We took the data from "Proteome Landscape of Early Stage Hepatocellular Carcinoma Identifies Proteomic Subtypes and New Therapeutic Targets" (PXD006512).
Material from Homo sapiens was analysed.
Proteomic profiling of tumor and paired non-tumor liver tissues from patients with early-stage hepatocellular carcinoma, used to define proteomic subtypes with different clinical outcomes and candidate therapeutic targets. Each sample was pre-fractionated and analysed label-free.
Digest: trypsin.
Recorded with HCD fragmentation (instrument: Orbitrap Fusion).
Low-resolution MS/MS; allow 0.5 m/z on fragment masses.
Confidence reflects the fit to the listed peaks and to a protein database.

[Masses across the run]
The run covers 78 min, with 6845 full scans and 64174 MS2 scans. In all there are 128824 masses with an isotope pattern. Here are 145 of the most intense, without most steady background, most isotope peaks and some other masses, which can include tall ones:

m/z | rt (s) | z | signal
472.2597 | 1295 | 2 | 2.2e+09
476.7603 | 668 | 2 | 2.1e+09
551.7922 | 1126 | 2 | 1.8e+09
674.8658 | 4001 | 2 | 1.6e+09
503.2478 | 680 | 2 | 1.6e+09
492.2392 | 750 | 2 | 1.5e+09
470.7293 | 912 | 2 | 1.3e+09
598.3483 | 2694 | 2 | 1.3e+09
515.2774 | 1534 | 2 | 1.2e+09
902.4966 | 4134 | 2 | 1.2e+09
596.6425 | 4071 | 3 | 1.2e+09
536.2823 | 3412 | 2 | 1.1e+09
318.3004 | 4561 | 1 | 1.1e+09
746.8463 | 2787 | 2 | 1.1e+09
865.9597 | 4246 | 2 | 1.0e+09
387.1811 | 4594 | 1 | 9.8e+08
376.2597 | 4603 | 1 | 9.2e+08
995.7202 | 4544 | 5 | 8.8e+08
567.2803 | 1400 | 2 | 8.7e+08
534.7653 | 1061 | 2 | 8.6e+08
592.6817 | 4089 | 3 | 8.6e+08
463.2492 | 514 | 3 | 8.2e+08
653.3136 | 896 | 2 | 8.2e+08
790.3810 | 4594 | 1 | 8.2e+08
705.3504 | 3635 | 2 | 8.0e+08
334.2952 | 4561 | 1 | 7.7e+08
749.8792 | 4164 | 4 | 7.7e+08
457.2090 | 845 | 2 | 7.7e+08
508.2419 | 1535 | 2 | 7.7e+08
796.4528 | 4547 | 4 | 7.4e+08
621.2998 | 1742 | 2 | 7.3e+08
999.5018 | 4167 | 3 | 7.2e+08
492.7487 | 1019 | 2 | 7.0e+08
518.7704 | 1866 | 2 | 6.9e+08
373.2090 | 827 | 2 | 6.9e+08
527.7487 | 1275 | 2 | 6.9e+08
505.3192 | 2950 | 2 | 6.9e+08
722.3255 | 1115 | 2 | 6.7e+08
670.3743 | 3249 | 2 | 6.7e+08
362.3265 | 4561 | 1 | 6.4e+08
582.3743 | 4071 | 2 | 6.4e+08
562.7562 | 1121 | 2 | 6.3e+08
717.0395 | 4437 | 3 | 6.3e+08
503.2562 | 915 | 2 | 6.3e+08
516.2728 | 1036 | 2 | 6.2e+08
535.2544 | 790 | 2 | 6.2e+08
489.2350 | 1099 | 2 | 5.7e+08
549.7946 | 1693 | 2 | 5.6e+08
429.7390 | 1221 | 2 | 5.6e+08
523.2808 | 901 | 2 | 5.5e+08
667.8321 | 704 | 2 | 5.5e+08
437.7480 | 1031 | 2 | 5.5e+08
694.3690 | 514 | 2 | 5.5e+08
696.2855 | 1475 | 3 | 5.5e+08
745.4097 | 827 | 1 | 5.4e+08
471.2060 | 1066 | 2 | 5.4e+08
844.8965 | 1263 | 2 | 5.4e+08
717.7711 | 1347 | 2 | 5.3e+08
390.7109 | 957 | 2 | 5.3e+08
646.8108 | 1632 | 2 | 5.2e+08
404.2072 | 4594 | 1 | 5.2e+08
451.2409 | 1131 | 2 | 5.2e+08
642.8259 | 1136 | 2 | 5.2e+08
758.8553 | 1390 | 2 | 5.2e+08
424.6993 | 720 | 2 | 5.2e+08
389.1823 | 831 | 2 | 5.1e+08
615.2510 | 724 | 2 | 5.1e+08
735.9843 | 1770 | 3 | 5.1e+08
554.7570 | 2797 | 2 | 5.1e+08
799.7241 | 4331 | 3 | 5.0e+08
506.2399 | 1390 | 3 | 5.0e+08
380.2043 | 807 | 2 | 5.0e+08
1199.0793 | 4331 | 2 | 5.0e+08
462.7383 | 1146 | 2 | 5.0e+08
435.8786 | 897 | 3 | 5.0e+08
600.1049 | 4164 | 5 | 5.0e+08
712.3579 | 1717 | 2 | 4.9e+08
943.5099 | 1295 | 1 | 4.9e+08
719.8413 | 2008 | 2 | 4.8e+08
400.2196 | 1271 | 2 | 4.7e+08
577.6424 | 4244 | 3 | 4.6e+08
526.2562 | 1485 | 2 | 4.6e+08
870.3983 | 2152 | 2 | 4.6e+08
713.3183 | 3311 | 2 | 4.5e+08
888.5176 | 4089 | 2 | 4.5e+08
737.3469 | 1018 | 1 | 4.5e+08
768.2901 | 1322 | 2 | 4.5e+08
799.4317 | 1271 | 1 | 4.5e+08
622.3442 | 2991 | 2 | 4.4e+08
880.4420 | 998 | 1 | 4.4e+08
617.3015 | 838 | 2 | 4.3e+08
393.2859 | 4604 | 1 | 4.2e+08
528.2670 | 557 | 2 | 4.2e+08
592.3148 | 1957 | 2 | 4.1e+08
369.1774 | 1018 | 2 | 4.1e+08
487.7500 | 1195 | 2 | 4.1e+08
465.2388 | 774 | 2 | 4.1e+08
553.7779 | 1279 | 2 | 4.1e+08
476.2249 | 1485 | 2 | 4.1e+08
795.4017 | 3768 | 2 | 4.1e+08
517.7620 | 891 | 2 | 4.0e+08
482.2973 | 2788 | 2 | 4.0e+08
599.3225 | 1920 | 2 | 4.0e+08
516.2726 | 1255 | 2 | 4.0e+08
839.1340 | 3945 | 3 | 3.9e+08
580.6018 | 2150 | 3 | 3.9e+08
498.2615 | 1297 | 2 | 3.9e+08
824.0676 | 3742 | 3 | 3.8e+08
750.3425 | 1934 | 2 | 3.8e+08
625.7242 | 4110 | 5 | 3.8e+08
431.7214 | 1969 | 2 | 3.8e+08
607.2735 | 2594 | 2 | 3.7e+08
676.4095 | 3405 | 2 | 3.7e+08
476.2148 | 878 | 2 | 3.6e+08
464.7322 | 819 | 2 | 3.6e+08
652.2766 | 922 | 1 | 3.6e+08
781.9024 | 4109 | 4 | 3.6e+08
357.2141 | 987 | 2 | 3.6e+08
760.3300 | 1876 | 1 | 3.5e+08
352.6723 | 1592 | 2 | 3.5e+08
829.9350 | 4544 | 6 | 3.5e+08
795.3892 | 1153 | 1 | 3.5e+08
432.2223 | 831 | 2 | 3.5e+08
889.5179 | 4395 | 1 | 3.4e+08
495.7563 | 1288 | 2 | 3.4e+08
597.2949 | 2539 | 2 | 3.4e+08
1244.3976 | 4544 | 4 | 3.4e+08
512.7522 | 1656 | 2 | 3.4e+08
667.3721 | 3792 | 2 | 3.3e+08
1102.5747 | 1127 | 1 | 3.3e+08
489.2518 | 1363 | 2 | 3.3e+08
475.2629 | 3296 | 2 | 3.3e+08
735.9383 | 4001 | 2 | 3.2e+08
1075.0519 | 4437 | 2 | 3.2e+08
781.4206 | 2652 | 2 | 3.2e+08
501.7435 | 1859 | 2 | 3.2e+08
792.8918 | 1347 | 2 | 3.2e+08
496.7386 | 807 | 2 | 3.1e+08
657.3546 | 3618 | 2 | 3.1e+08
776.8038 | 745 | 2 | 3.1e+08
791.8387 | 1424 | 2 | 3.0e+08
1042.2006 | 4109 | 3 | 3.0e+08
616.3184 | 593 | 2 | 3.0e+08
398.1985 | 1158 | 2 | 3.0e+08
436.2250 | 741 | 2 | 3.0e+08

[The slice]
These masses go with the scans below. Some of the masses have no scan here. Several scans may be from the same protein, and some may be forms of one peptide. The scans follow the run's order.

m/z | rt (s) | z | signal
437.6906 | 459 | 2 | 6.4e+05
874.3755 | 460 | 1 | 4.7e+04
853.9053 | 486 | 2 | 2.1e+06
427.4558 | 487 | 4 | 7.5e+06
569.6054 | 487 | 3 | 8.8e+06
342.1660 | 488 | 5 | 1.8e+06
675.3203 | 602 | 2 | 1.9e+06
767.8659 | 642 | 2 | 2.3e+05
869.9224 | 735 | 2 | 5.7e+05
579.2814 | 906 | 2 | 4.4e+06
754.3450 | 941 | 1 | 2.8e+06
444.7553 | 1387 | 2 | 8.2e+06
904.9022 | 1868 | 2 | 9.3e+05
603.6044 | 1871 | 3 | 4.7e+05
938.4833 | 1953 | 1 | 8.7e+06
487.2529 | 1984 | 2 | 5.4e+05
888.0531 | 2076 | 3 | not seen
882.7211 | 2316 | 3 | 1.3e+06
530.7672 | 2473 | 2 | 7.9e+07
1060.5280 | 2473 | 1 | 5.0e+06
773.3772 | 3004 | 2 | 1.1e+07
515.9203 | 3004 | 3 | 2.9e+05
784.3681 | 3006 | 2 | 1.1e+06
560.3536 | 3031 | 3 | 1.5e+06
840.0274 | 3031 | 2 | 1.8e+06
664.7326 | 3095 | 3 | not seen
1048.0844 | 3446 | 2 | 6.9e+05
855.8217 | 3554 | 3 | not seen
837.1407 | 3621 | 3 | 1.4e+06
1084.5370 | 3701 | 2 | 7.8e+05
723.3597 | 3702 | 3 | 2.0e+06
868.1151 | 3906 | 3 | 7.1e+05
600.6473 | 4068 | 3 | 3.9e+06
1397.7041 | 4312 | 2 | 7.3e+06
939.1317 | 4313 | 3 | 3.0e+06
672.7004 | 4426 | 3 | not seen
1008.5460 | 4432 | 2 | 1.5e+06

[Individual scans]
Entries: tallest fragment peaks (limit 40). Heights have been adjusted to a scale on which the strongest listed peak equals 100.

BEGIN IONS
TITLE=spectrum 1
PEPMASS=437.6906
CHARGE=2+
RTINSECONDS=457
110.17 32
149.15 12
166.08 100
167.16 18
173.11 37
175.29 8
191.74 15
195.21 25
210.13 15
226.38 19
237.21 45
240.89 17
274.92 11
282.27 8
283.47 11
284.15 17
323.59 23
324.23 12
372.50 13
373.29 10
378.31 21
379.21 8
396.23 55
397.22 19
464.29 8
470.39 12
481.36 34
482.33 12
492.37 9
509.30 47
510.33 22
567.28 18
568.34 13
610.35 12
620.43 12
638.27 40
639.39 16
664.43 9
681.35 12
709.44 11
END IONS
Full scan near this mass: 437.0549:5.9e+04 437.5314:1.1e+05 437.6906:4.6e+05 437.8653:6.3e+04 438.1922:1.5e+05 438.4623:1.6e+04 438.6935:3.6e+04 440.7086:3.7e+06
Top candidate: HGSNIEAM(ox) (99%)
Source protein: Acetyl-CoA acetyltransferase, cytosolic (ACAT2, Q9BWD1)
Peak assignments: y1 (166.08), b4 (396.23), b5 (509.30), y2 (237.21), b6 (638.27), b2 (195.21), b4 M+1 (397.22), b6 M+1 (639.39), a7 (681.35), a6 (610.35), b6-H2O (620.43), b7 (709.44), b3 (282.27)

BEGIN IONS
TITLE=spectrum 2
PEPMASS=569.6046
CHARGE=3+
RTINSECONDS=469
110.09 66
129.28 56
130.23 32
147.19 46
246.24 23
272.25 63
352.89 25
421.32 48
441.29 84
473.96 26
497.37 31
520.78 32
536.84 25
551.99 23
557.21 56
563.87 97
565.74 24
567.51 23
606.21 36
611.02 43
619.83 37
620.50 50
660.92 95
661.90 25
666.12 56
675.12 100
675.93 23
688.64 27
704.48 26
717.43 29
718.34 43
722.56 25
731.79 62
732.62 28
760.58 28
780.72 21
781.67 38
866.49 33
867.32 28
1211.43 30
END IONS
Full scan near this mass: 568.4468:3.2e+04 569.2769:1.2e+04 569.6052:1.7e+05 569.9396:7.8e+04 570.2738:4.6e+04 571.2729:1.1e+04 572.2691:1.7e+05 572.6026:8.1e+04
Top candidate: DTDHGPQN(deam)HHAHLVK (85%) / DTDHGPQ(deam)NHHAHLVK (10%)
The doubt is over which residue is modified.
Source protein: Cytosolic 10-formyltetrahydrofolate dehydrogenase (ALDH1L1, O75891)
Peak assignments (best match): b12^2 (675.12), prec-H2O^3 (563.87), H immonium (110.09), b13^2 (731.79), y1-H2O (129.28), y7^2 (421.32), y1 (147.19), y11^2 (619.83), b11^2 (606.21), b8 (866.49), b11 (1211.43), y12^2 (688.64), y6 (704.48), y6^2 (352.89), b13-H2O^2 (722.56), y2 (246.24), y5 (567.51), b14^2 (780.72)

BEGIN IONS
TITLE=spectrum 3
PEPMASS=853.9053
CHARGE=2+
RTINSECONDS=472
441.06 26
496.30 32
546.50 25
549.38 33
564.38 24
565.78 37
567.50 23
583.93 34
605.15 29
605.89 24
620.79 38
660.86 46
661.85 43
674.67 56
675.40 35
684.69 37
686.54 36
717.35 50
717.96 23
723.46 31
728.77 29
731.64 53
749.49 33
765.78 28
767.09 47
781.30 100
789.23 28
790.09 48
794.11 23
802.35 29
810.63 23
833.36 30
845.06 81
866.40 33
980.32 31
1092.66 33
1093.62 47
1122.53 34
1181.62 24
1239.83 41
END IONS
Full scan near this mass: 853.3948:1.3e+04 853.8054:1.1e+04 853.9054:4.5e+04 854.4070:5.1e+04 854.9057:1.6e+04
Top candidate: DTDHGPQN(deam)HHAHLVK (80%) / DTDHGPQ(deam)NHHAHLVK (10%)
The doubt is over which residue is modified.
Source protein: Cytosolic 10-formyltetrahydrofolate dehydrogenase (ALDH1L1, O75891)
Peak assignments (best match): prec-H2O^2 (845.06), y5-H2O (549.38), b8 (866.40), y4 (496.30), b6-H2O (605.15), a4 (441.06), y10 (1181.62), y5 (567.50)

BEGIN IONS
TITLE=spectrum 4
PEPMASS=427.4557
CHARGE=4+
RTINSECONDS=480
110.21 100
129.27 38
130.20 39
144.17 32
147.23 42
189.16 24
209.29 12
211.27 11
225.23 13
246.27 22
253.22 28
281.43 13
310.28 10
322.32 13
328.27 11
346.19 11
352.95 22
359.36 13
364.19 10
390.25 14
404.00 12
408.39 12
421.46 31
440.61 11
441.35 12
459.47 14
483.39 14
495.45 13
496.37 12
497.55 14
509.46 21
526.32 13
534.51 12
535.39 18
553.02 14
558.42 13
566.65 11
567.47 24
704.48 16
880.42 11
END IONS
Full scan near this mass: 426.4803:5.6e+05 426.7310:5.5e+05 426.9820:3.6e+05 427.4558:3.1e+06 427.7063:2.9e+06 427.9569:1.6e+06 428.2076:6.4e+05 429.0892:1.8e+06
Same neutral mass as scan 2, in a different charge state and at about the same time. The peaks in common include scan 2's y1, y2, y5, y6, y6^2 and y7^2.
Top candidate: DTDHGPQN(deam)HHAHLVK (75%) / DTDHGPQ(deam)NHHAHLVK (15%)
The doubt is over which residue is modified.
Source protein: Cytosolic 10-formyltetrahydrofolate dehydrogenase (ALDH1L1, O75891)
Peak assignments (best match): H immonium (110.21), y1 (147.23), y1-NH3 (130.20), y1-H2O (129.27), y7^2 (421.46), a2 (189.16), y5 (567.47), y2 (246.27), y6^2 (352.95), y6 (704.48), y12^3 (459.47), b5 (526.32), y7^3 (281.43), y3 (359.36), y4 (496.37)

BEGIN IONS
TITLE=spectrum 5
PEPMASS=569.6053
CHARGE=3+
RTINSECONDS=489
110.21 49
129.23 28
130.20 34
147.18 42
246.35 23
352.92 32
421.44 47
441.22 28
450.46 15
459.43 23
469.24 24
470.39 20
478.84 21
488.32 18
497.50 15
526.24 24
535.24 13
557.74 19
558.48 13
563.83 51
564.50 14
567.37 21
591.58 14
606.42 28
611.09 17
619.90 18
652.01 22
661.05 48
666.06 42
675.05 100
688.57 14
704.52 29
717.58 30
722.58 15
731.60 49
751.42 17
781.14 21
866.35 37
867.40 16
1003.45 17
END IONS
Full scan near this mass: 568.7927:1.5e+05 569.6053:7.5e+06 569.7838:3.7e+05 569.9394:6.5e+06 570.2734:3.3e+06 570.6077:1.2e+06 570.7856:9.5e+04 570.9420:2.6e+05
Same precursor as scan 2 and at about the same time. Shared peaks include that scan's y1, y2, y5, y6, y6^2, y7^2, y11^2 and y12^2.
Top candidate: DTDHGPQN(deam)HHAHLVK (98%)
Source protein: Cytosolic 10-formyltetrahydrofolate dehydrogenase (ALDH1L1, O75891)
Peak assignments: b12^2 (675.05), prec-H2O^3 (563.83), H immonium (110.21), b13^2 (731.60), y7^2 (421.44), b12-H2O^2 (666.06), y1 (147.18), b8 (866.35), y6^2 (352.92), y6 (704.52), y1-H2O (129.23), b11^2 (606.42), a4 (441.22), b4 (469.24), b5 (526.24), y12^3 (459.43), y2 (246.35), b14^2 (781.14), y5 (567.37), y8^2 (478.84), y11^2 (619.90), b9 (1003.45), b7 (751.42), b8 M+1 (867.40), b13-H2O^2 (722.58), b12^3 (450.46), y12^2 (688.57), y10^2 (591.58)

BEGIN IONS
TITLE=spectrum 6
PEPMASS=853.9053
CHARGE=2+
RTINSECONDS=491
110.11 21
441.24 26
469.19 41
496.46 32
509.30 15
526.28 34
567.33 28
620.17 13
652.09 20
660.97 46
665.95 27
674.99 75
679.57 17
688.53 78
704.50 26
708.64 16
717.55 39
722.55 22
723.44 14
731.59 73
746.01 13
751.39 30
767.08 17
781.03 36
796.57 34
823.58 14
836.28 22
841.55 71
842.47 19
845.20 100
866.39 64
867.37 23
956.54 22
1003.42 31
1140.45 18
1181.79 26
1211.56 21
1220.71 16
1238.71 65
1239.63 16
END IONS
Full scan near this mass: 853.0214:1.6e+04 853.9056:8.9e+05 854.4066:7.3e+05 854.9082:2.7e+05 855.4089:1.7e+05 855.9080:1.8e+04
Same neutral mass as scan 5, at another charge and at about the same time. The peaks in common include that scan's b9, b12^2, b13^2, b14^2, y5, y6, y11^2 and y12^2.
Top candidate: DTDHGPQN(deam)HHAHLVK (98%)
Source protein: Cytosolic 10-formyltetrahydrofolate dehydrogenase (ALDH1L1, O75891)
Peak assignments: prec-H2O^2 (845.20), y12^2 (688.53), b12^2 (674.99), b13^2 (731.59), y7 (841.55), y11 (1238.71), b8 (866.39), b4 (469.19), b14^2 (781.03), b5 (526.28), y14^2 (796.57), y4 (496.46), b9 (1003.42), b7 (751.39), y5 (567.33), y6 (704.50), y10 (1181.79), a4 (441.24), b8 M+1 (867.37), y8 (956.54), H immonium (110.11), b11 (1211.56), y7 M+1 (842.47), b10 (1140.45), y11-H2O (1220.71), y11 M+1 (1239.63), y7-H2O (823.58), y11^2 (620.17), y13^2 (746.01)

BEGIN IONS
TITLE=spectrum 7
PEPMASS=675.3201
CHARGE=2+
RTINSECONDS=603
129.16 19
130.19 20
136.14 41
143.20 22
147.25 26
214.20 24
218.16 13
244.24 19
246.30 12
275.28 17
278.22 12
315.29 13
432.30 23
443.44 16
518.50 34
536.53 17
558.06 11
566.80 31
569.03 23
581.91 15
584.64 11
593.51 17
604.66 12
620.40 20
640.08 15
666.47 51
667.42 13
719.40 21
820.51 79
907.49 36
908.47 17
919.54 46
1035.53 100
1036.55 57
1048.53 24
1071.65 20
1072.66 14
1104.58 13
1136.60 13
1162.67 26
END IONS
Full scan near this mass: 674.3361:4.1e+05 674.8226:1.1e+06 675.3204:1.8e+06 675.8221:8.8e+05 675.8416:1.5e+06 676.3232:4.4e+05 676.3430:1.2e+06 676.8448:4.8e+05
Top candidate: AAATPESQEPQAK + a sodium ion in place of a proton (+21.982 Da) (site open) (90%)
Source protein: MARCKS-related protein (MARCKSL1, P49006)
Peak assignments: y9 (1035.53), y9 M+1 (1036.55), prec-H2O^2 (666.47), b9 (907.49), y9^2 (518.50), y1 (147.25), b3 (214.20), y10^2 (569.03), b2 (143.20), y1-NH3 (130.19), y1-H2O (129.16), b9 M+1 (908.47), y4 (443.44), y12^2 (640.08), b4 (315.29), a11 (1104.58), y2 (218.16), y10 (1136.60), y11^2 (604.66)

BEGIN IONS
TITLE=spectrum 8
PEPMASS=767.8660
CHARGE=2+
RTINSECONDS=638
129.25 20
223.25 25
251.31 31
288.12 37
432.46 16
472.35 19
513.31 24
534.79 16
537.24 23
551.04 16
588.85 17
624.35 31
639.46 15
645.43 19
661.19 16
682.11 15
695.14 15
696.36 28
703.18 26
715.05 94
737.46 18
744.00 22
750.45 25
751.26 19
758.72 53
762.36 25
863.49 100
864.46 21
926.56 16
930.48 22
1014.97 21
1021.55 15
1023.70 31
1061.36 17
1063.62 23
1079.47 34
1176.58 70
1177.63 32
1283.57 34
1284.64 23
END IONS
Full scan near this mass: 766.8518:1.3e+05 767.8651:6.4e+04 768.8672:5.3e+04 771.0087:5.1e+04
Top candidate: TADAPSEPAASPHQR (99%)
Source protein: Protein FAM171A1 (FAM171A1, Q5VUB5)
Peak assignments: y8 (863.49), y11 (1176.58), prec-H2O^2 (758.72), b3 (288.12), y10 (1079.47), y11 M+1 (1177.63), y5 (624.35), y4 (537.24), y8 M+1 (864.46), y11^2 (588.85), y8^2 (432.46), y13^2 (682.11)

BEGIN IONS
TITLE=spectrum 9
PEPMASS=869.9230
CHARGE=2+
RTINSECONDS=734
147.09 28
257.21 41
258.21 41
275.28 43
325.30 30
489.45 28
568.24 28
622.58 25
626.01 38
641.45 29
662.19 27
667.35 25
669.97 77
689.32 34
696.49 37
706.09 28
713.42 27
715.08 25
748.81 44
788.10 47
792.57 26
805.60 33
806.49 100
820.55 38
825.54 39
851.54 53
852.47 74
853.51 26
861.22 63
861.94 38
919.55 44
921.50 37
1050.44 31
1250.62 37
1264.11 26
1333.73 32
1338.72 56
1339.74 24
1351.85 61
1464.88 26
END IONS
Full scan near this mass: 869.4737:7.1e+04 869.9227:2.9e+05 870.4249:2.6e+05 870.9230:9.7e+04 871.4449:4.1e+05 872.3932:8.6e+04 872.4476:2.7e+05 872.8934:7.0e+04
Top candidate: GGQSAGPQHTEAETIQK (99%)
Source protein: General vesicular transport factor p115 (USO1, O60763)
Peak assignments: y12^2 (669.97), prec-H2O^2 (861.22), y12 (1338.72), y8 (919.55), y14^2 (748.81), y2 (275.28), y2-NH3 (258.21), y2-H2O (257.21), b13^2 (626.01), b9 (820.55), b10 (921.50), b13 (1250.62), y6 (689.32), b11 (1050.44), y11^2 (641.45), y4 (489.45), y1 (147.09), b15 (1464.88), b14-H2O^2 (667.35), y12 M+1 (1339.74)

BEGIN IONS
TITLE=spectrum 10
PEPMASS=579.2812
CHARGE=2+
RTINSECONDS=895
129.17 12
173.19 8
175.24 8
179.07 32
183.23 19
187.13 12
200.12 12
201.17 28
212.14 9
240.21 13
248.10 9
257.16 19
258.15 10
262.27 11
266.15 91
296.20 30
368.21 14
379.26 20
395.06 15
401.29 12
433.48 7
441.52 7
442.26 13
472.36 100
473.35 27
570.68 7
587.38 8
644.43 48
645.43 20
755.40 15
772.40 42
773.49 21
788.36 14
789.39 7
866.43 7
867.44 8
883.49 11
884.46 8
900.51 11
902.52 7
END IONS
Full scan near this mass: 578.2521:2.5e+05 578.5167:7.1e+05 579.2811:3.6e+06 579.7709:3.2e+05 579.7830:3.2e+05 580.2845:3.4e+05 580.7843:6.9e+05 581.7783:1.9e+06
Top candidate: EGAQQGDPLSR (99%)
Source protein: N-acetyl-D-glucosamine kinase (NAGK, Q9UJ70)
Peak assignments: y4 (472.36), y6 (644.43), y7 (772.40), y4 M+1 (473.35), y7 M+1 (773.49), y6 M+1 (645.43), y7-NH3 or a8 (755.40), b4-H2O (368.21), b3-H2O (240.21), b2 (187.13), y8 (900.51), y2 (262.27), y8-NH3 (883.49), b3 (258.15), y1 (175.24), y5 (587.38), y8-NH3 M+1 (884.46)

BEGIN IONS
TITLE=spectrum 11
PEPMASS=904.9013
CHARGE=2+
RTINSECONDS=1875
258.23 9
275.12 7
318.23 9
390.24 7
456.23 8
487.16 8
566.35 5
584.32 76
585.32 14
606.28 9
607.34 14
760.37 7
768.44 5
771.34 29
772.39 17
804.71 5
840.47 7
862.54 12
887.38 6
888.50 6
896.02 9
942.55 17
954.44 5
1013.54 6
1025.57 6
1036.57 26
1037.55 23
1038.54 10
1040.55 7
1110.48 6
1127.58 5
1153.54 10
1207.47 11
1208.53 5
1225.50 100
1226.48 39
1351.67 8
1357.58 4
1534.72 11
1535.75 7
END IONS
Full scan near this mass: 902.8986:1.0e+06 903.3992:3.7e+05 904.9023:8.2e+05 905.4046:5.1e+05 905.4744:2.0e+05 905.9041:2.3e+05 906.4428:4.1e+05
Top candidate: EAAGEGPALYEDPPDQK and a sodium ion in place of a proton (+21.982 Da), position not fixed by the fragments (90%)
Source protein: DNA repair nuclease/redox regulator APEX1 (APEX1, P27695)
Peak assignments: b12 (1225.50), y5 (584.32), b12 M+1 (1226.48), y5 M+1 (585.32), b12-H2O (1207.47), b15 (1534.72), y2-NH3 (258.23), prec-H2O^2 (896.02), y12 (1351.67), y16^2 (840.47), y2 (275.12), y14-H2O^2 (760.37), b15 M+1 (1535.75), y3 (390.24), y8 (1013.54), b11 (1110.48), a9 (768.44), b12-H2O M+1 (1208.53), y5-H2O (566.35)

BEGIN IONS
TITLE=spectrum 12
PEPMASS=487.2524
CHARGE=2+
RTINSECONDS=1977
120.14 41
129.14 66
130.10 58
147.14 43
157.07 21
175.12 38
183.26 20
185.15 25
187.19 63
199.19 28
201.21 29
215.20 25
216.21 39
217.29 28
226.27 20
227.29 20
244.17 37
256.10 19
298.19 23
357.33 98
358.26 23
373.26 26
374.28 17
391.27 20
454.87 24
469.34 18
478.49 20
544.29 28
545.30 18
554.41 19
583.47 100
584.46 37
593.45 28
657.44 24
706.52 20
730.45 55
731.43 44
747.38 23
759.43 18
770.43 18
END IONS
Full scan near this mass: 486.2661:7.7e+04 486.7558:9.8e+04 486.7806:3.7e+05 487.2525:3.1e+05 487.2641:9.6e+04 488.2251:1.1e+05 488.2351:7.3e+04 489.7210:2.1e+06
Top candidate: EGEGLPFPK (98%)
Source protein: DBF4-type zinc finger-containing protein 2 (ZDBF2, Q9HCK1)
Peak assignments: b6 (583.47), y1-H2O (129.14), b2 (187.19), b7 (730.45), y1 (147.14), F immonium (120.14), b6 M+1 (584.46), y2 (244.17), b4 (373.26), b3-H2O (298.19), y3 (391.27), y2-NH3 (227.29), prec-H2O^2 (478.49), y2-H2O (226.27)

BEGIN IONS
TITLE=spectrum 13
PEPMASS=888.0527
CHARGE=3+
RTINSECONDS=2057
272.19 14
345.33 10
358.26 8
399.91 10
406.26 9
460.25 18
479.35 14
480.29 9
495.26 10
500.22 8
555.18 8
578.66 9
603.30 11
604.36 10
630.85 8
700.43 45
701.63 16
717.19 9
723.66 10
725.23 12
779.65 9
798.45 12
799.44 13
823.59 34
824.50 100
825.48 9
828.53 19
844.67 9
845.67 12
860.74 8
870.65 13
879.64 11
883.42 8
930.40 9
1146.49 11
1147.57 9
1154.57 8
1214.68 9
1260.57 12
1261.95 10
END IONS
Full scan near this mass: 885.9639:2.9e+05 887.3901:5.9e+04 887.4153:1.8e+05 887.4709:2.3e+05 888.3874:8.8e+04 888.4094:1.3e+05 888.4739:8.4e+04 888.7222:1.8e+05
Top candidate: DNQHQGSYSEGAQM(ox)N(deam)GIQPEEIGR (90%)
Source protein: General vesicular transport factor p115 (USO1, O60763)
Peak assignments: y6 (700.43), y15^2 (823.59), y7 (828.53), y11 (1260.57), b10 (1146.49), y5 (603.30), b4 (495.26), y3 (345.33), b10 M+1 (1147.57), b8 (930.40), b3 (358.26), y11^2 (630.85)

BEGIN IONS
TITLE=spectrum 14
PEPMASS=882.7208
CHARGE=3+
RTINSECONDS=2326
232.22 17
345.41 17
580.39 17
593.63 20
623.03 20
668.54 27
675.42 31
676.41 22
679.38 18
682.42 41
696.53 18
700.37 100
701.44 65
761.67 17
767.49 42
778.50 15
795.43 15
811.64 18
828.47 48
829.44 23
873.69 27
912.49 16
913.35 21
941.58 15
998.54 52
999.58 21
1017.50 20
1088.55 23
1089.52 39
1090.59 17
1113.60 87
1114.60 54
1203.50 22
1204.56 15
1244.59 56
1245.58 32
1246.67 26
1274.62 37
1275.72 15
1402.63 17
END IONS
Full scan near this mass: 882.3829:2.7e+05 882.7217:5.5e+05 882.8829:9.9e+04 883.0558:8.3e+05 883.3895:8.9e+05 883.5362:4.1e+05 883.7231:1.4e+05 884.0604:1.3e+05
Relative to scan 13, the neutral mass is about 16.00 Da lighter. The peaks in common include scan 13's y3, y6 and y7. Moved by the same mass, divided by the ion's charge: scan 13's y11 to 1244.59, y11^2 to 623.03.
Top candidate: DNQHQGSYSEGAQMN(deam)GIQPEEIGR (99%)
Source protein: General vesicular transport factor p115 (USO1, O60763)
Peak assignments: y6 (700.37), y10 (1113.60), y11 (1244.59), y10 M+1 (1114.60), y9 (998.54), y7 (828.47), b14^2 (767.49), y6-H2O (682.42), b12 (1274.62), y11 M+1 (1245.58), y7 M+1 (829.44), b11 (1203.50), b8-NH3 (913.35), y9 M+1 (999.58), y11^2 (623.03), b9 (1017.50), b13 (1402.63), y2 (232.22), y3 (345.41), b8-H2O (912.49), b11 M+1 (1204.56), b12 M+1 (1275.72), y8 (941.58)

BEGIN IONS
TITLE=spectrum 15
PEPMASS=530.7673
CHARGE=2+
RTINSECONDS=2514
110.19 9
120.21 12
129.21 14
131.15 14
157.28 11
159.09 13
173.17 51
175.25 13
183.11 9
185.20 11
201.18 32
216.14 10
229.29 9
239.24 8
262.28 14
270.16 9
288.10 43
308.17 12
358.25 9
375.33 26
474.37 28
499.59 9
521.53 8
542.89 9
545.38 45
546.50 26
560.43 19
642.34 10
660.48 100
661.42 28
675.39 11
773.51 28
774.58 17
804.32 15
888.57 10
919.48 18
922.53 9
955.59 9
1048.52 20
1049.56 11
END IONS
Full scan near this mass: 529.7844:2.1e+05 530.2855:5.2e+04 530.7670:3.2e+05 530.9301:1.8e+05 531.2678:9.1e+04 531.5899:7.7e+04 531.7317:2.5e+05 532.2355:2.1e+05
Top candidate: DGDLDAVLSR (99%)
Source protein: Cytosolic 10-formyltetrahydrofolate dehydrogenase (ALDH1L1, O75891)
Peak assignments: y6 (660.48), b2 (173.17), y5 (545.38), b3 (288.10), y6 M+1 (661.42), y4 (474.37), y7 (773.51), y3 (375.33), y7 M+1 (774.58), y2 (262.28), y1 (175.25), y1-H2O (157.28), y8 (888.57), y3-NH3 (358.25), b3-H2O (270.16)

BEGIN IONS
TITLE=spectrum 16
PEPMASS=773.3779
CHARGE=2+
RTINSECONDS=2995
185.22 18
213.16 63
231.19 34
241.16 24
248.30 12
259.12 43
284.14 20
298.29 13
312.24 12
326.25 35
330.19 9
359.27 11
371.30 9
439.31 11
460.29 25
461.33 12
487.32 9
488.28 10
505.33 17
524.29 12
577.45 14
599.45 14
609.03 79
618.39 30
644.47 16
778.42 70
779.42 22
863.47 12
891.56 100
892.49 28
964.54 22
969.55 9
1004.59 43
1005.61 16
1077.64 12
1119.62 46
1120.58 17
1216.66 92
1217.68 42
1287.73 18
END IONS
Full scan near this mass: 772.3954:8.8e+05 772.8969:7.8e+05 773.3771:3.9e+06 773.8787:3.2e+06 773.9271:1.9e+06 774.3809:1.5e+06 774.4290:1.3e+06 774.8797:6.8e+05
Top candidate: EEAPDILC(cam)LQETK (99%)
Source protein: DNA repair nuclease/redox regulator APEX1 (APEX1, P27695)
Peak assignments: y7 (891.56), y10 (1216.66), y10^2 (609.03), y6 (778.42), y9 (1119.62), y8 (1004.59), b2 (259.12), y10 M+1 (1217.68), a2 (231.19), y5 (618.39), y7 M+1 (892.49), b2-H2O (241.16), y6 M+1 (779.42), y11 (1287.73), y4 (505.33), y9 M+1 (1120.58), y8 M+1 (1005.61), y11^2 (644.47), b5-H2O (524.29), y2 (248.30), b3-H2O (312.24), y3-H2O (359.27), y4-NH3 (488.28), y4-H2O (487.32), b3 (330.19)

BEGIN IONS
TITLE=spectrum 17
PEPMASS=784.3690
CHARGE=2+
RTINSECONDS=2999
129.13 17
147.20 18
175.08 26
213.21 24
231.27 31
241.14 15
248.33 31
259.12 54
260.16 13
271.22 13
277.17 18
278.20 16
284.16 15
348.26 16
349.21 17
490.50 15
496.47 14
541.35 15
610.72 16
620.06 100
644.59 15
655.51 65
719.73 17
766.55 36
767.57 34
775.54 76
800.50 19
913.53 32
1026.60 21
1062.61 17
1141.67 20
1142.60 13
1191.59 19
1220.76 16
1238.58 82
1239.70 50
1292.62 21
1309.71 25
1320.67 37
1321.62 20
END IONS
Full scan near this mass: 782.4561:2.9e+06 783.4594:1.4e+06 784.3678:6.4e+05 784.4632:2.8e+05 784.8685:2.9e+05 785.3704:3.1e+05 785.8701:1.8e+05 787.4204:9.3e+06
Against scan 16, the neutral mass is about 21.98 Da heavier. The peaks in common include that scan's b2 and y2. Moved by the same mass: that scan's y6 to 800.50, y7 to 913.53, y8 to 1026.60, y9 to 1141.67, y10 to 1238.58.
Top candidate: EEAPDILC(cam)LQETK, carrying a sodium ion in place of a proton (+21.982 Da) at an undetermined site (90%)
Source protein: DNA repair nuclease/redox regulator APEX1 (APEX1, P27695)
Peak assignments: y10^2 (620.06), y10 (1238.58), prec-H2O^2 (775.54), y11^2 or b6 (655.51), b2 (259.12), y10 M+1 (1239.70), b11 (1320.67), y7 (913.53), a2 (231.27), y2 (248.33), y11 (1309.71), y8 (1026.60), a11 or y11-NH3 (1292.62), y9 (1141.67), b11 M+1 (1321.62), y6 (800.50), y1 (147.20), y1-H2O (129.13), y10-H2O (1220.76), b2-H2O (241.14), y9 M+1 (1142.60)

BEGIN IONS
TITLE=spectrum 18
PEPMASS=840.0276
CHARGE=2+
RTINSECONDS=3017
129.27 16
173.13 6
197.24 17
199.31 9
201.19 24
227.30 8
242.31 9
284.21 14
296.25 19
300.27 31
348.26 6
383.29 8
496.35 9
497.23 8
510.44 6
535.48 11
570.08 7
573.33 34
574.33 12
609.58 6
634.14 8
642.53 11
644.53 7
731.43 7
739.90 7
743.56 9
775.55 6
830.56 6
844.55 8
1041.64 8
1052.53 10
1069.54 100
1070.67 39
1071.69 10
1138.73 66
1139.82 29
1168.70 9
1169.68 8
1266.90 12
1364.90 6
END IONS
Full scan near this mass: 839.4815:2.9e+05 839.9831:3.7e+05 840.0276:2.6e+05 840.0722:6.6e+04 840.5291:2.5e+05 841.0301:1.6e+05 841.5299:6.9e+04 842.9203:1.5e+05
Top candidate: TVVIKPAQVTPLTALK (90%)
Source protein: Cytosolic 10-formyltetrahydrofolate dehydrogenase (ALDH1L1, O75891)
Peak assignments: y11 (1138.73), b3 (300.27), y11 M+1 (1139.82), b2 (201.19), y1-H2O (129.27), y12 (1266.90), y6 (642.53), y2-H2O (242.31), y7 (743.56), y10 (1041.64), y12^2 (634.14), y14^2 (739.90), y11^2 (570.08), b10-H2O^2 (510.44), a2 (173.13)

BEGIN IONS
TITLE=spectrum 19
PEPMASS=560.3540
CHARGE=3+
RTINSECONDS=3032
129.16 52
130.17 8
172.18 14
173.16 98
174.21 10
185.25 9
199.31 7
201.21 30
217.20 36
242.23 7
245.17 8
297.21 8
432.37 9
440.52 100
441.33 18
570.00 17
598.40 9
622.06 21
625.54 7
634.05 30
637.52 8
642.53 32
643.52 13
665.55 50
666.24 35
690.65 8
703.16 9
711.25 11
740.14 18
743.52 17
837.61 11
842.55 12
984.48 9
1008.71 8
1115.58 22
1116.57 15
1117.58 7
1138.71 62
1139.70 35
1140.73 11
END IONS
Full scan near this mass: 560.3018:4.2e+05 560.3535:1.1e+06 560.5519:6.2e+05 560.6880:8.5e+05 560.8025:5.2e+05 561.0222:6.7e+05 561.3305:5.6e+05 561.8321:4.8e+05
Same neutral mass as scan 18, in a different charge state and at about the same time. The peaks in common include that scan's b2, y6, y7, y11, y11^2, y12^2 and y14^2.
Top candidate: TVVIKPAQVTPLTALK (99%)
Source protein: Cytosolic 10-formyltetrahydrofolate dehydrogenase (ALDH1L1, O75891)
Peak assignments: a2 (173.16), y11 (1138.71), y1-H2O (129.16), b13-H2O^2 (666.24), y11 M+1 (1139.70), y6 (642.53), y12^2 (634.05), b2 (201.21), y14^2 (740.14), y7 (743.52), y11^2 (570.00), y6 M+1 (643.52), y8 (842.55), b8 (837.61), y4 (432.37), y13^2 (690.65), y2-H2O (242.23)

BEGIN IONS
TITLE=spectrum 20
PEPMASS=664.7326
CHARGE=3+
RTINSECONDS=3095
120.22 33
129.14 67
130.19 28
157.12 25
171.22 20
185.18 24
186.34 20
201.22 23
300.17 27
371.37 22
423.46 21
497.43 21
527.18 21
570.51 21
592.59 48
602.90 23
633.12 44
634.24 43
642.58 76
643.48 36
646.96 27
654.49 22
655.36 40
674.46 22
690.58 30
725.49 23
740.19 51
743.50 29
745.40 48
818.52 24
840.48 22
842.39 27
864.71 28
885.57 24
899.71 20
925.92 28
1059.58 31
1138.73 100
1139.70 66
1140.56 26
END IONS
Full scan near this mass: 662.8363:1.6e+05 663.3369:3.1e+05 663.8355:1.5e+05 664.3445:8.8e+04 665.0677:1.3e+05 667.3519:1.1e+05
Relative to scan 18, the neutral mass is about 313.14 Da heavier. Shared peaks include that scan's y6, y7, y11 and y14^2.
Top candidate: AAGNTVVIKPAQVTPLTALK (99%)
Source protein: Cytosolic 10-formyltetrahydrofolate dehydrogenase (ALDH1L1, O75891)
Peak assignments: y11 (1138.73), y6 (642.58), y1-H2O (129.14), y11 M+1 (1139.70), y14^2 (740.19), y6 M+1 (643.48), y13^2 (690.58), y7 (743.50), y18^2 (925.92), y8 (842.39), y7-H2O (725.49), y16^2 (840.48)

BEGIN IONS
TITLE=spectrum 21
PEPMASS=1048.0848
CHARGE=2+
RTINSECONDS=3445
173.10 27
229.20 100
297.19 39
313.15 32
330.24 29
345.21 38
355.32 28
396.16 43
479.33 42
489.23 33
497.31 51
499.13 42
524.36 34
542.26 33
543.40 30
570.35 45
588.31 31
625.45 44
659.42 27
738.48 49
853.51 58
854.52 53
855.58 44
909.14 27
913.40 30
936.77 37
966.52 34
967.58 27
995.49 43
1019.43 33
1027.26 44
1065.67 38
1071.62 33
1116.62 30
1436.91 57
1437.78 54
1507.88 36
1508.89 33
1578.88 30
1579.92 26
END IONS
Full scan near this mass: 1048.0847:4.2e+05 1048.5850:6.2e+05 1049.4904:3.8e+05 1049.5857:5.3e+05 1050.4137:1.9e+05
Top candidate: TAAC(cam)LAAGNTVVIKPAQVTPL (90%)
Source protein: Cytosolic 10-formyltetrahydrofolate dehydrogenase (ALDH1L1, O75891)
Peak assignments: y2 (229.20), y8 (853.51), y14 (1436.91), y14 M+1 (1437.78), b6-H2O (570.35), y10 (1065.67), y15 (1507.88), y9 (966.52), a5 (489.23), y15 M+1 (1508.89), b6 (588.31), y16 (1578.88), b10-H2O (913.40), y3 (330.24), b7 (659.42), b2 (173.10), y16 M+1 (1579.92)

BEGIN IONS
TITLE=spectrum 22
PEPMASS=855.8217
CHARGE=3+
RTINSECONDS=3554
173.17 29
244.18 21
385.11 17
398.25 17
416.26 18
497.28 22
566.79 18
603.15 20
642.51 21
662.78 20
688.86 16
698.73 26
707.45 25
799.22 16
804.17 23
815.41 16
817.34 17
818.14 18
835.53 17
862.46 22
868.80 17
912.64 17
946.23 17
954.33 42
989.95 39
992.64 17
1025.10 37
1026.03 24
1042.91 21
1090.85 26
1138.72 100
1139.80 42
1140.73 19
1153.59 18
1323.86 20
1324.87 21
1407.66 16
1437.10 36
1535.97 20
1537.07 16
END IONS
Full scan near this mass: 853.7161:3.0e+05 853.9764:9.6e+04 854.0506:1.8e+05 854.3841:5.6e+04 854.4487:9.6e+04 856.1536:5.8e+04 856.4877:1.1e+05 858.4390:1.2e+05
Compared with scan 21, the neutral mass is about 470.29 Da heavier. The peaks in common include scan 21's b2. Shifted by that mass: scan 21's y8 to 1323.86 (y12 here), y9 to 1437.10 (y13 here), y10 to 1535.97 (y14 here).
Top candidate: TAAC(cam)LAAGNTVVIK(cam)PAQVTPLTALK (90%)
Source protein: Cytosolic 10-formyltetrahydrofolate dehydrogenase (ALDH1L1, O75891)
Peak assignments: y11 (1138.72), y18^2 (954.33), y11 M+1 (1139.80), y19^2 (989.95), y20^2 (1025.10), y13 (1437.10), b2 (173.17), b17^2 (862.46), y6 (642.51), b3 (244.18), y12 M+1 (1324.87), y12 (1323.86), y14 (1535.97), y12^2 (662.78), b23^2 (1153.59), y15^2 (818.14), y16^2 (868.80), y14 M+1 (1537.07)

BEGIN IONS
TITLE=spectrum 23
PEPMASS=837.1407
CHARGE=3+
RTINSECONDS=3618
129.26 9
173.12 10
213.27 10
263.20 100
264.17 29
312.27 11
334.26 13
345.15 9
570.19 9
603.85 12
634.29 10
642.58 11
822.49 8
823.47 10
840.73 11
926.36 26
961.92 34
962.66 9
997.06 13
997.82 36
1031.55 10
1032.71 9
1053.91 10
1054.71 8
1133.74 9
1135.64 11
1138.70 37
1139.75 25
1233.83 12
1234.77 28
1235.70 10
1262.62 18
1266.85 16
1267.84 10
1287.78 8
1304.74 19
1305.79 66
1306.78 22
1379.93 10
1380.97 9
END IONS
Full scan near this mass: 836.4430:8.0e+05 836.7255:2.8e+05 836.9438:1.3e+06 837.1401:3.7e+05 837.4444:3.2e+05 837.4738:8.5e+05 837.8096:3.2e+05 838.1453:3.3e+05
Relative to scan 22, the neutral mass is about 56.04 Da lighter. The peaks in common include scan 22's b2, y6 and y11. Shifted by that mass, divided by the ion's charge: that scan's y12^2 to 634.29, y18^2 to 926.36, y19^2 to 961.92, y20^2 to 997.06.
Top candidate: TAAC(cam)LAAGN(deam)TVVIKPAQVTPLTALK (75%) / TAAC(cam)LAAGNTVVIKPAQ(deam)VTPLTALK (5%)
The doubt is over which residue is modified.
Source protein: Cytosolic 10-formyltetrahydrofolate dehydrogenase (ALDH1L1, O75891), if the peptide is right
Peak assignments (best match): y11 (1138.70), y19^2 (961.92), y18^2 (926.36), y11 M+1 (1139.75), y12 (1266.85), y20^2 (997.06), y6 (642.58), y13 (1379.93), y12 M+1 (1267.84), y21^2 (1053.91), b11 (1031.55), b2 (173.12), y12^2 (634.29), y1-H2O (129.26), y11^2 or b6-H2O (570.19), y22^2 (1133.74), y13 M+1 (1380.97)

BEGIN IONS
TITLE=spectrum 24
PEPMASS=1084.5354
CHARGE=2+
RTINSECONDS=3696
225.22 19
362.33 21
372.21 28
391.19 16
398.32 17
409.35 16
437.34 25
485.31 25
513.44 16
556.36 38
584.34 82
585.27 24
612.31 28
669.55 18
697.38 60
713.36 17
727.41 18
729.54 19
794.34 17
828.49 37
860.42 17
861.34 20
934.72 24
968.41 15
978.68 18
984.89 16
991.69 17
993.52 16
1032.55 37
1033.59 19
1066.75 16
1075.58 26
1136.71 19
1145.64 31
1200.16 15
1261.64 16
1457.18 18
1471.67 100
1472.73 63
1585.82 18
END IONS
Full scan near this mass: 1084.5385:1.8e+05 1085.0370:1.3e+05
Top candidate: VISHFLPNDLGFTDSYSQK (99%)
Source protein: DDB1- and CUL4-associated factor 11 (DCAF11, Q8TEB1)
Peak assignments: y13 (1471.67), b5 (584.34), y13 M+1 (1472.73), b6 (697.38), a5 (556.36), y7 (828.49), y9 (1032.55), y10 (1145.64), y5 (612.31), prec-H2O^2 (1075.58), b4 (437.34), b5 M+1 (585.27), y3 (362.33), y9 M+1 (1033.59), b10 (1136.71), y17^2 (978.68), y6 (727.41), a6 (669.55), a4 (409.35)

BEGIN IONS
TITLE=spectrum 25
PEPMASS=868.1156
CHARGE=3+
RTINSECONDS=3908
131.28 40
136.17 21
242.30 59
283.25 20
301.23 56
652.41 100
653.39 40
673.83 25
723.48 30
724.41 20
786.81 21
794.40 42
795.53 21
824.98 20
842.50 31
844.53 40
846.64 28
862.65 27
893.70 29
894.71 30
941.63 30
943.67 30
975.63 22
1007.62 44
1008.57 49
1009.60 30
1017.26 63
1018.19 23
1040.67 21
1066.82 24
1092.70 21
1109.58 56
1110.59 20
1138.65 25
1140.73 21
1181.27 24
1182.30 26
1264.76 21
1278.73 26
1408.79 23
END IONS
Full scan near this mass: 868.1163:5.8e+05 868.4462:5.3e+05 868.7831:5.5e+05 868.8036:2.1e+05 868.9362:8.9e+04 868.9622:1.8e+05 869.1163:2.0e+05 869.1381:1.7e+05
Top candidate: LQAGTVFVNTYNK(cam)TDVAAPFGGFK (70%)
Source protein: Cytosolic 10-formyltetrahydrofolate dehydrogenase (ALDH1L1, O75891), if the peptide is right
Peak assignments: y6 (652.41), y18^2 (1017.26), b2 (242.30), y11 (1109.58), y10 (1008.57), y8 (794.40), y6 M+1 (653.39), y17^2 (943.67), y7 (723.48), y10 M+1 (1009.60), y9 or y16^2 (893.70), b15-H2O^2 (846.64), y19^2 (1066.82), y22^2 (1181.27), y13 (1408.79), y14^2 (786.81), Y immonium (136.17), y8 M+1 (795.53), y11 M+1 (1110.59)

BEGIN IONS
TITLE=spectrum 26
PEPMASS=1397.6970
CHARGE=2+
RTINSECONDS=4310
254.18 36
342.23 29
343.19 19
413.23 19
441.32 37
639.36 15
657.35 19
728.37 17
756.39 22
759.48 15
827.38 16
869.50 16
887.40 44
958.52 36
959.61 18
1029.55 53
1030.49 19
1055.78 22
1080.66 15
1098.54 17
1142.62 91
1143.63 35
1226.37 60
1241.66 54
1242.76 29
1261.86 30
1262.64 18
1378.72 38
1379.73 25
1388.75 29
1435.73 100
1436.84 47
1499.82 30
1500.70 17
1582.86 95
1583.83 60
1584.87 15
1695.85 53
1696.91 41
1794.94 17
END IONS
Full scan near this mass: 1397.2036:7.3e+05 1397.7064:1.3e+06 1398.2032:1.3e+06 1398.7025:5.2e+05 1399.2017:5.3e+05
Top candidate: ATVAPEDVSEVIFGHVLAAGC(cam)GQNPVR isolated at M+1 (70%)
Source protein: Acetyl-CoA acetyltransferase, cytosolic (ACAT2, Q9BWD1), if the peptide is right
Peak assignments: y14 (1435.73), y15 (1582.86), y11 (1142.62), y15 M+1 (1583.83), y23^2 (1226.37), y12 (1241.66), y10 (1029.55), y16 (1695.85), y14 M+1 (1436.84), y8 (887.40), y16 M+1 (1696.91), y13 (1378.72), b3-H2O (254.18), y9 (958.52), y11 M+1 (1143.63), y24^2 (1261.86), y12 M+1 (1242.76), y13 M+1 (1379.73), y20^2 (1055.78), y10 M+1 (1030.49), b4 (343.19), y9 M+1 (959.61), b11 (1098.54), y17 (1794.94), y8-H2O (869.50), b11-H2O (1080.66)

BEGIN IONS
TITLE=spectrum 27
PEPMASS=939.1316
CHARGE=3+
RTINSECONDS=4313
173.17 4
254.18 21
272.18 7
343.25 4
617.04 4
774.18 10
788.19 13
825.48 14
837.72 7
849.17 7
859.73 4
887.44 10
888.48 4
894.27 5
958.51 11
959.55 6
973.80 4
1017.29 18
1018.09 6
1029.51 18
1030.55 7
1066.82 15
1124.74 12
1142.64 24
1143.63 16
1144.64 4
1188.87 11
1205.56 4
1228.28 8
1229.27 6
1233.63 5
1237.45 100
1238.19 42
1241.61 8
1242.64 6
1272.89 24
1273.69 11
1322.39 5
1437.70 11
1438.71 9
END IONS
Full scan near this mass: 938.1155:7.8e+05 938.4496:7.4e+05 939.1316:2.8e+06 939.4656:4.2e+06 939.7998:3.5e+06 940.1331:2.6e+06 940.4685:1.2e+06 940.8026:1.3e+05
Top candidate: ATVAPEDVSEVIFGHVLAAGC(cam)GQNPVR, carrying a sodium ion in place of a proton (+21.982 Da) at an undetermined site (90%)
Source protein: Acetyl-CoA acetyltransferase, cytosolic (ACAT2, Q9BWD1)
Peak assignments: y23^2 (1237.45), y11 (1142.64), y24^2 (1272.89), b3-H2O (254.18), y10 (1029.51), y19^2 (1017.29), y11 M+1 (1143.63), y20^2 (1066.82), y23^3 (825.48), b15^2 (788.19), y9 (958.51), b14 (1437.70), y22^2 (1188.87), y8 (887.44), b14 M+1 (1438.71), y12 (1241.61), y23-H2O^2 (1228.28), b3 (272.18), y10 M+1 (1030.55), b16^2 (837.72), y12 M+1 (1242.64), y9 M+1 (959.55), b17^2 (894.27), y25^2 (1322.39), b12 (1233.63), b4 (343.25), y18^2 (973.80), a12 (1205.56), y8 M+1 (888.48), b2 (173.17)

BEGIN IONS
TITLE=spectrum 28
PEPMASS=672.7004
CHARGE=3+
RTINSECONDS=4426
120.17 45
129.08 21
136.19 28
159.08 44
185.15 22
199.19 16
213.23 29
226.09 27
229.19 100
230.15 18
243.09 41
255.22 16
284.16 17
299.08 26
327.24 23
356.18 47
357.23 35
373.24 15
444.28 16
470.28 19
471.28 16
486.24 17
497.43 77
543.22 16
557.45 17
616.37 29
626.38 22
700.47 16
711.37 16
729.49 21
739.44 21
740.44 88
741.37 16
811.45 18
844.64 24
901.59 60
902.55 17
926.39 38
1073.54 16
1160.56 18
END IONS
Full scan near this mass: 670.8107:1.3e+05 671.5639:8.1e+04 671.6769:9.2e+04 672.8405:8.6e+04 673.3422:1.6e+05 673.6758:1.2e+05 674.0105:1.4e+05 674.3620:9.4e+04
Top candidate: VLAGPFATMNLGDLGAEVIK (90%)
Source protein: Succinyl-CoA:glutarate CoA-transferase (SUGCT, Q9HAC7)
Peak assignments: y9 (901.59), F immonium (120.17), b2 (213.23), y6 (616.37), y8 (844.64), a2 (185.15), y1-H2O (129.08), y7 (729.49), b8-H2O (739.44), y4-H2O (470.28), b3 (284.16), a6 (557.45)

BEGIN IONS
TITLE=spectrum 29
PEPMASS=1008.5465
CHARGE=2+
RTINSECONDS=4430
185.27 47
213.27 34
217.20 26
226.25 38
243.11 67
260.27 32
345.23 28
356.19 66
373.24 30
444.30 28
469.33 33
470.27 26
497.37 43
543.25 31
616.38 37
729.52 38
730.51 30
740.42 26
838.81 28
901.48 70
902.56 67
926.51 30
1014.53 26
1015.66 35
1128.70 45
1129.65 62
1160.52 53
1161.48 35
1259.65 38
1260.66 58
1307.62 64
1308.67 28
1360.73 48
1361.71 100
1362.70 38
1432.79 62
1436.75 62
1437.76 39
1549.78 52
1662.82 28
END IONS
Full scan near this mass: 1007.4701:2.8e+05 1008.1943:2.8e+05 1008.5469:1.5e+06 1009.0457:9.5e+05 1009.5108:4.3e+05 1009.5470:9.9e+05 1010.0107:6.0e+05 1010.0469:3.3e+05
Same neutral mass as scan 28, at another charge and at about the same time. Recurring here: that scan's b2, y6, y7 and y9.
Top candidate: VLAGPFATMNLGDLGAEVIK (99%)
Source protein: Succinyl-CoA:glutarate CoA-transferase (SUGCT, Q9HAC7)
Peak assignments: y9 (901.48), y13 (1360.73), a2 (185.27), y11 (1128.70), y7 (729.52), y12 (1259.65), y6 (616.38), b2 (213.27), y2 (260.27), y16^2 (838.81), b8-NH3 (740.42), y10 (1014.53)

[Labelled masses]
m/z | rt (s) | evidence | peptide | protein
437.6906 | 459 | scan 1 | HGSNIEAM(ox) | ACAT2
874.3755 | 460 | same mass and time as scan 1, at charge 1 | HGSNIEAM(ox) | ACAT2
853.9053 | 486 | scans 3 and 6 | DTDHGPQN(deam)HHAHLVK | ALDH1L1
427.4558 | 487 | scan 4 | DTDHGPQN(deam)HHAHLVK (site uncertain) | ALDH1L1
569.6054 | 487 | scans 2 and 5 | DTDHGPQN(deam)HHAHLVK | ALDH1L1
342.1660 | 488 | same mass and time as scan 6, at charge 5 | DTDHGPQN(deam)HHAHLVK | ALDH1L1
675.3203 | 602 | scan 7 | AAATPESQEPQAK and a sodium ion in place of a proton (+21.982 Da), position not fixed by the fragments | MARCKSL1
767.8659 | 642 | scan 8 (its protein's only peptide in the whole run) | TADAPSEPAASPHQR | FAM171A1 (rests on one peptide)
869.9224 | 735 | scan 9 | GGQSAGPQHTEAETIQK | USO1
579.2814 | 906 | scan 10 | EGAQQGDPLSR | NAGK
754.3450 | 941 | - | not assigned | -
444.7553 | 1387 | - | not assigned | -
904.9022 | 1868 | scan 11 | EAAGEGPALYEDPPDQK plus a sodium ion in place of a proton (+21.982 Da), site not determined | APEX1
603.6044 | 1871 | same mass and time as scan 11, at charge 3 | EAAGEGPALYEDPPDQK plus a sodium ion in place of a proton (+21.982 Da), site not determined | APEX1
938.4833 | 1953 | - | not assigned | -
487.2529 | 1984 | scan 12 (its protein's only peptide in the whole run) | EGEGLPFPK | ZDBF2 (rests on one peptide)
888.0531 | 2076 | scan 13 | DNQHQGSYSEGAQM(ox)N(deam)GIQPEEIGR | USO1
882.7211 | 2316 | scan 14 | DNQHQGSYSEGAQMN(deam)GIQPEEIGR | USO1
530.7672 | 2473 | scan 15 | DGDLDAVLSR | ALDH1L1
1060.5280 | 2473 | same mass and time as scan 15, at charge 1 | DGDLDAVLSR | ALDH1L1
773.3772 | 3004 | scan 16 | EEAPDILC(cam)LQETK | APEX1
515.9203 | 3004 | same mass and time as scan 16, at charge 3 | EEAPDILC(cam)LQETK | APEX1
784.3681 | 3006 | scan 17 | EEAPDILC(cam)LQETK + a sodium ion in place of a proton (+21.982 Da) (site open) | APEX1
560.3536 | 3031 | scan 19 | TVVIKPAQVTPLTALK | ALDH1L1
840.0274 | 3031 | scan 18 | TVVIKPAQVTPLTALK | ALDH1L1
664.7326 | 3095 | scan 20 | AAGNTVVIKPAQVTPLTALK | ALDH1L1
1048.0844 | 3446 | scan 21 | TAAC(cam)LAAGNTVVIKPAQVTPL | ALDH1L1
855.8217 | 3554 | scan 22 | TAAC(cam)LAAGNTVVIK(cam)PAQVTPLTALK | ALDH1L1
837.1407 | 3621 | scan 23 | TAAC(cam)LAAGN(deam)TVVIKPAQVTPLTALK (uncertain) | ALDH1L1, if the peptide is right
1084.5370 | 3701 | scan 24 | VISHFLPNDLGFTDSYSQK | DCAF11
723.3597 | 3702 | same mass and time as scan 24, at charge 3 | VISHFLPNDLGFTDSYSQK | DCAF11
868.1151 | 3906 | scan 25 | LQAGTVFVNTYNK(cam)TDVAAPFGGFK (uncertain) | ALDH1L1, if the peptide is right
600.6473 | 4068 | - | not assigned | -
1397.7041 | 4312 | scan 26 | ATVAPEDVSEVIFGHVLAAGC(cam)GQNPVR isolated at M+1 (uncertain) | ACAT2, if the peptide is right
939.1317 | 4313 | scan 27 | ATVAPEDVSEVIFGHVLAAGC(cam)GQNPVR plus a sodium ion in place of a proton (+21.982 Da), site not determined | ACAT2
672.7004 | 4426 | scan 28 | VLAGPFATMNLGDLGAEVIK | SUGCT
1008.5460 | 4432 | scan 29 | VLAGPFATMNLGDLGAEVIK | SUGCT

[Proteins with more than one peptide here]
- Scans 1 and 27: 2 peptides of Acetyl-CoA acetyltransferase, cytosolic (ACAT2, Q9BWD1). These scans cover residues 45-71 and 224-231 of its 397 residues. Scan 26 may belong here too.
- Scans 2, 3, 4, 5, 6, 15, 18, 19, 20, 21 and 22: 6 peptides of Cytosolic 10-formyltetrahydrofolate dehydrogenase (ALDH1L1, O75891). These scans cover residues 584-608, 743-757 and 817-826 of its 902 residues. Scans 23 and 25 may belong here too.
- Scans 9, 13 and 14: 2 peptides of General vesicular transport factor p115 (USO1, O60763). These scans cover residues 9-25 and 711-734 of its 962 residues.
- Scans 11, 16 and 17: 2 peptides of DNA repair nuclease/redox regulator APEX1 (APEX1, P27695). These scans cover residues 36-52 and 86-98 of its 318 residues.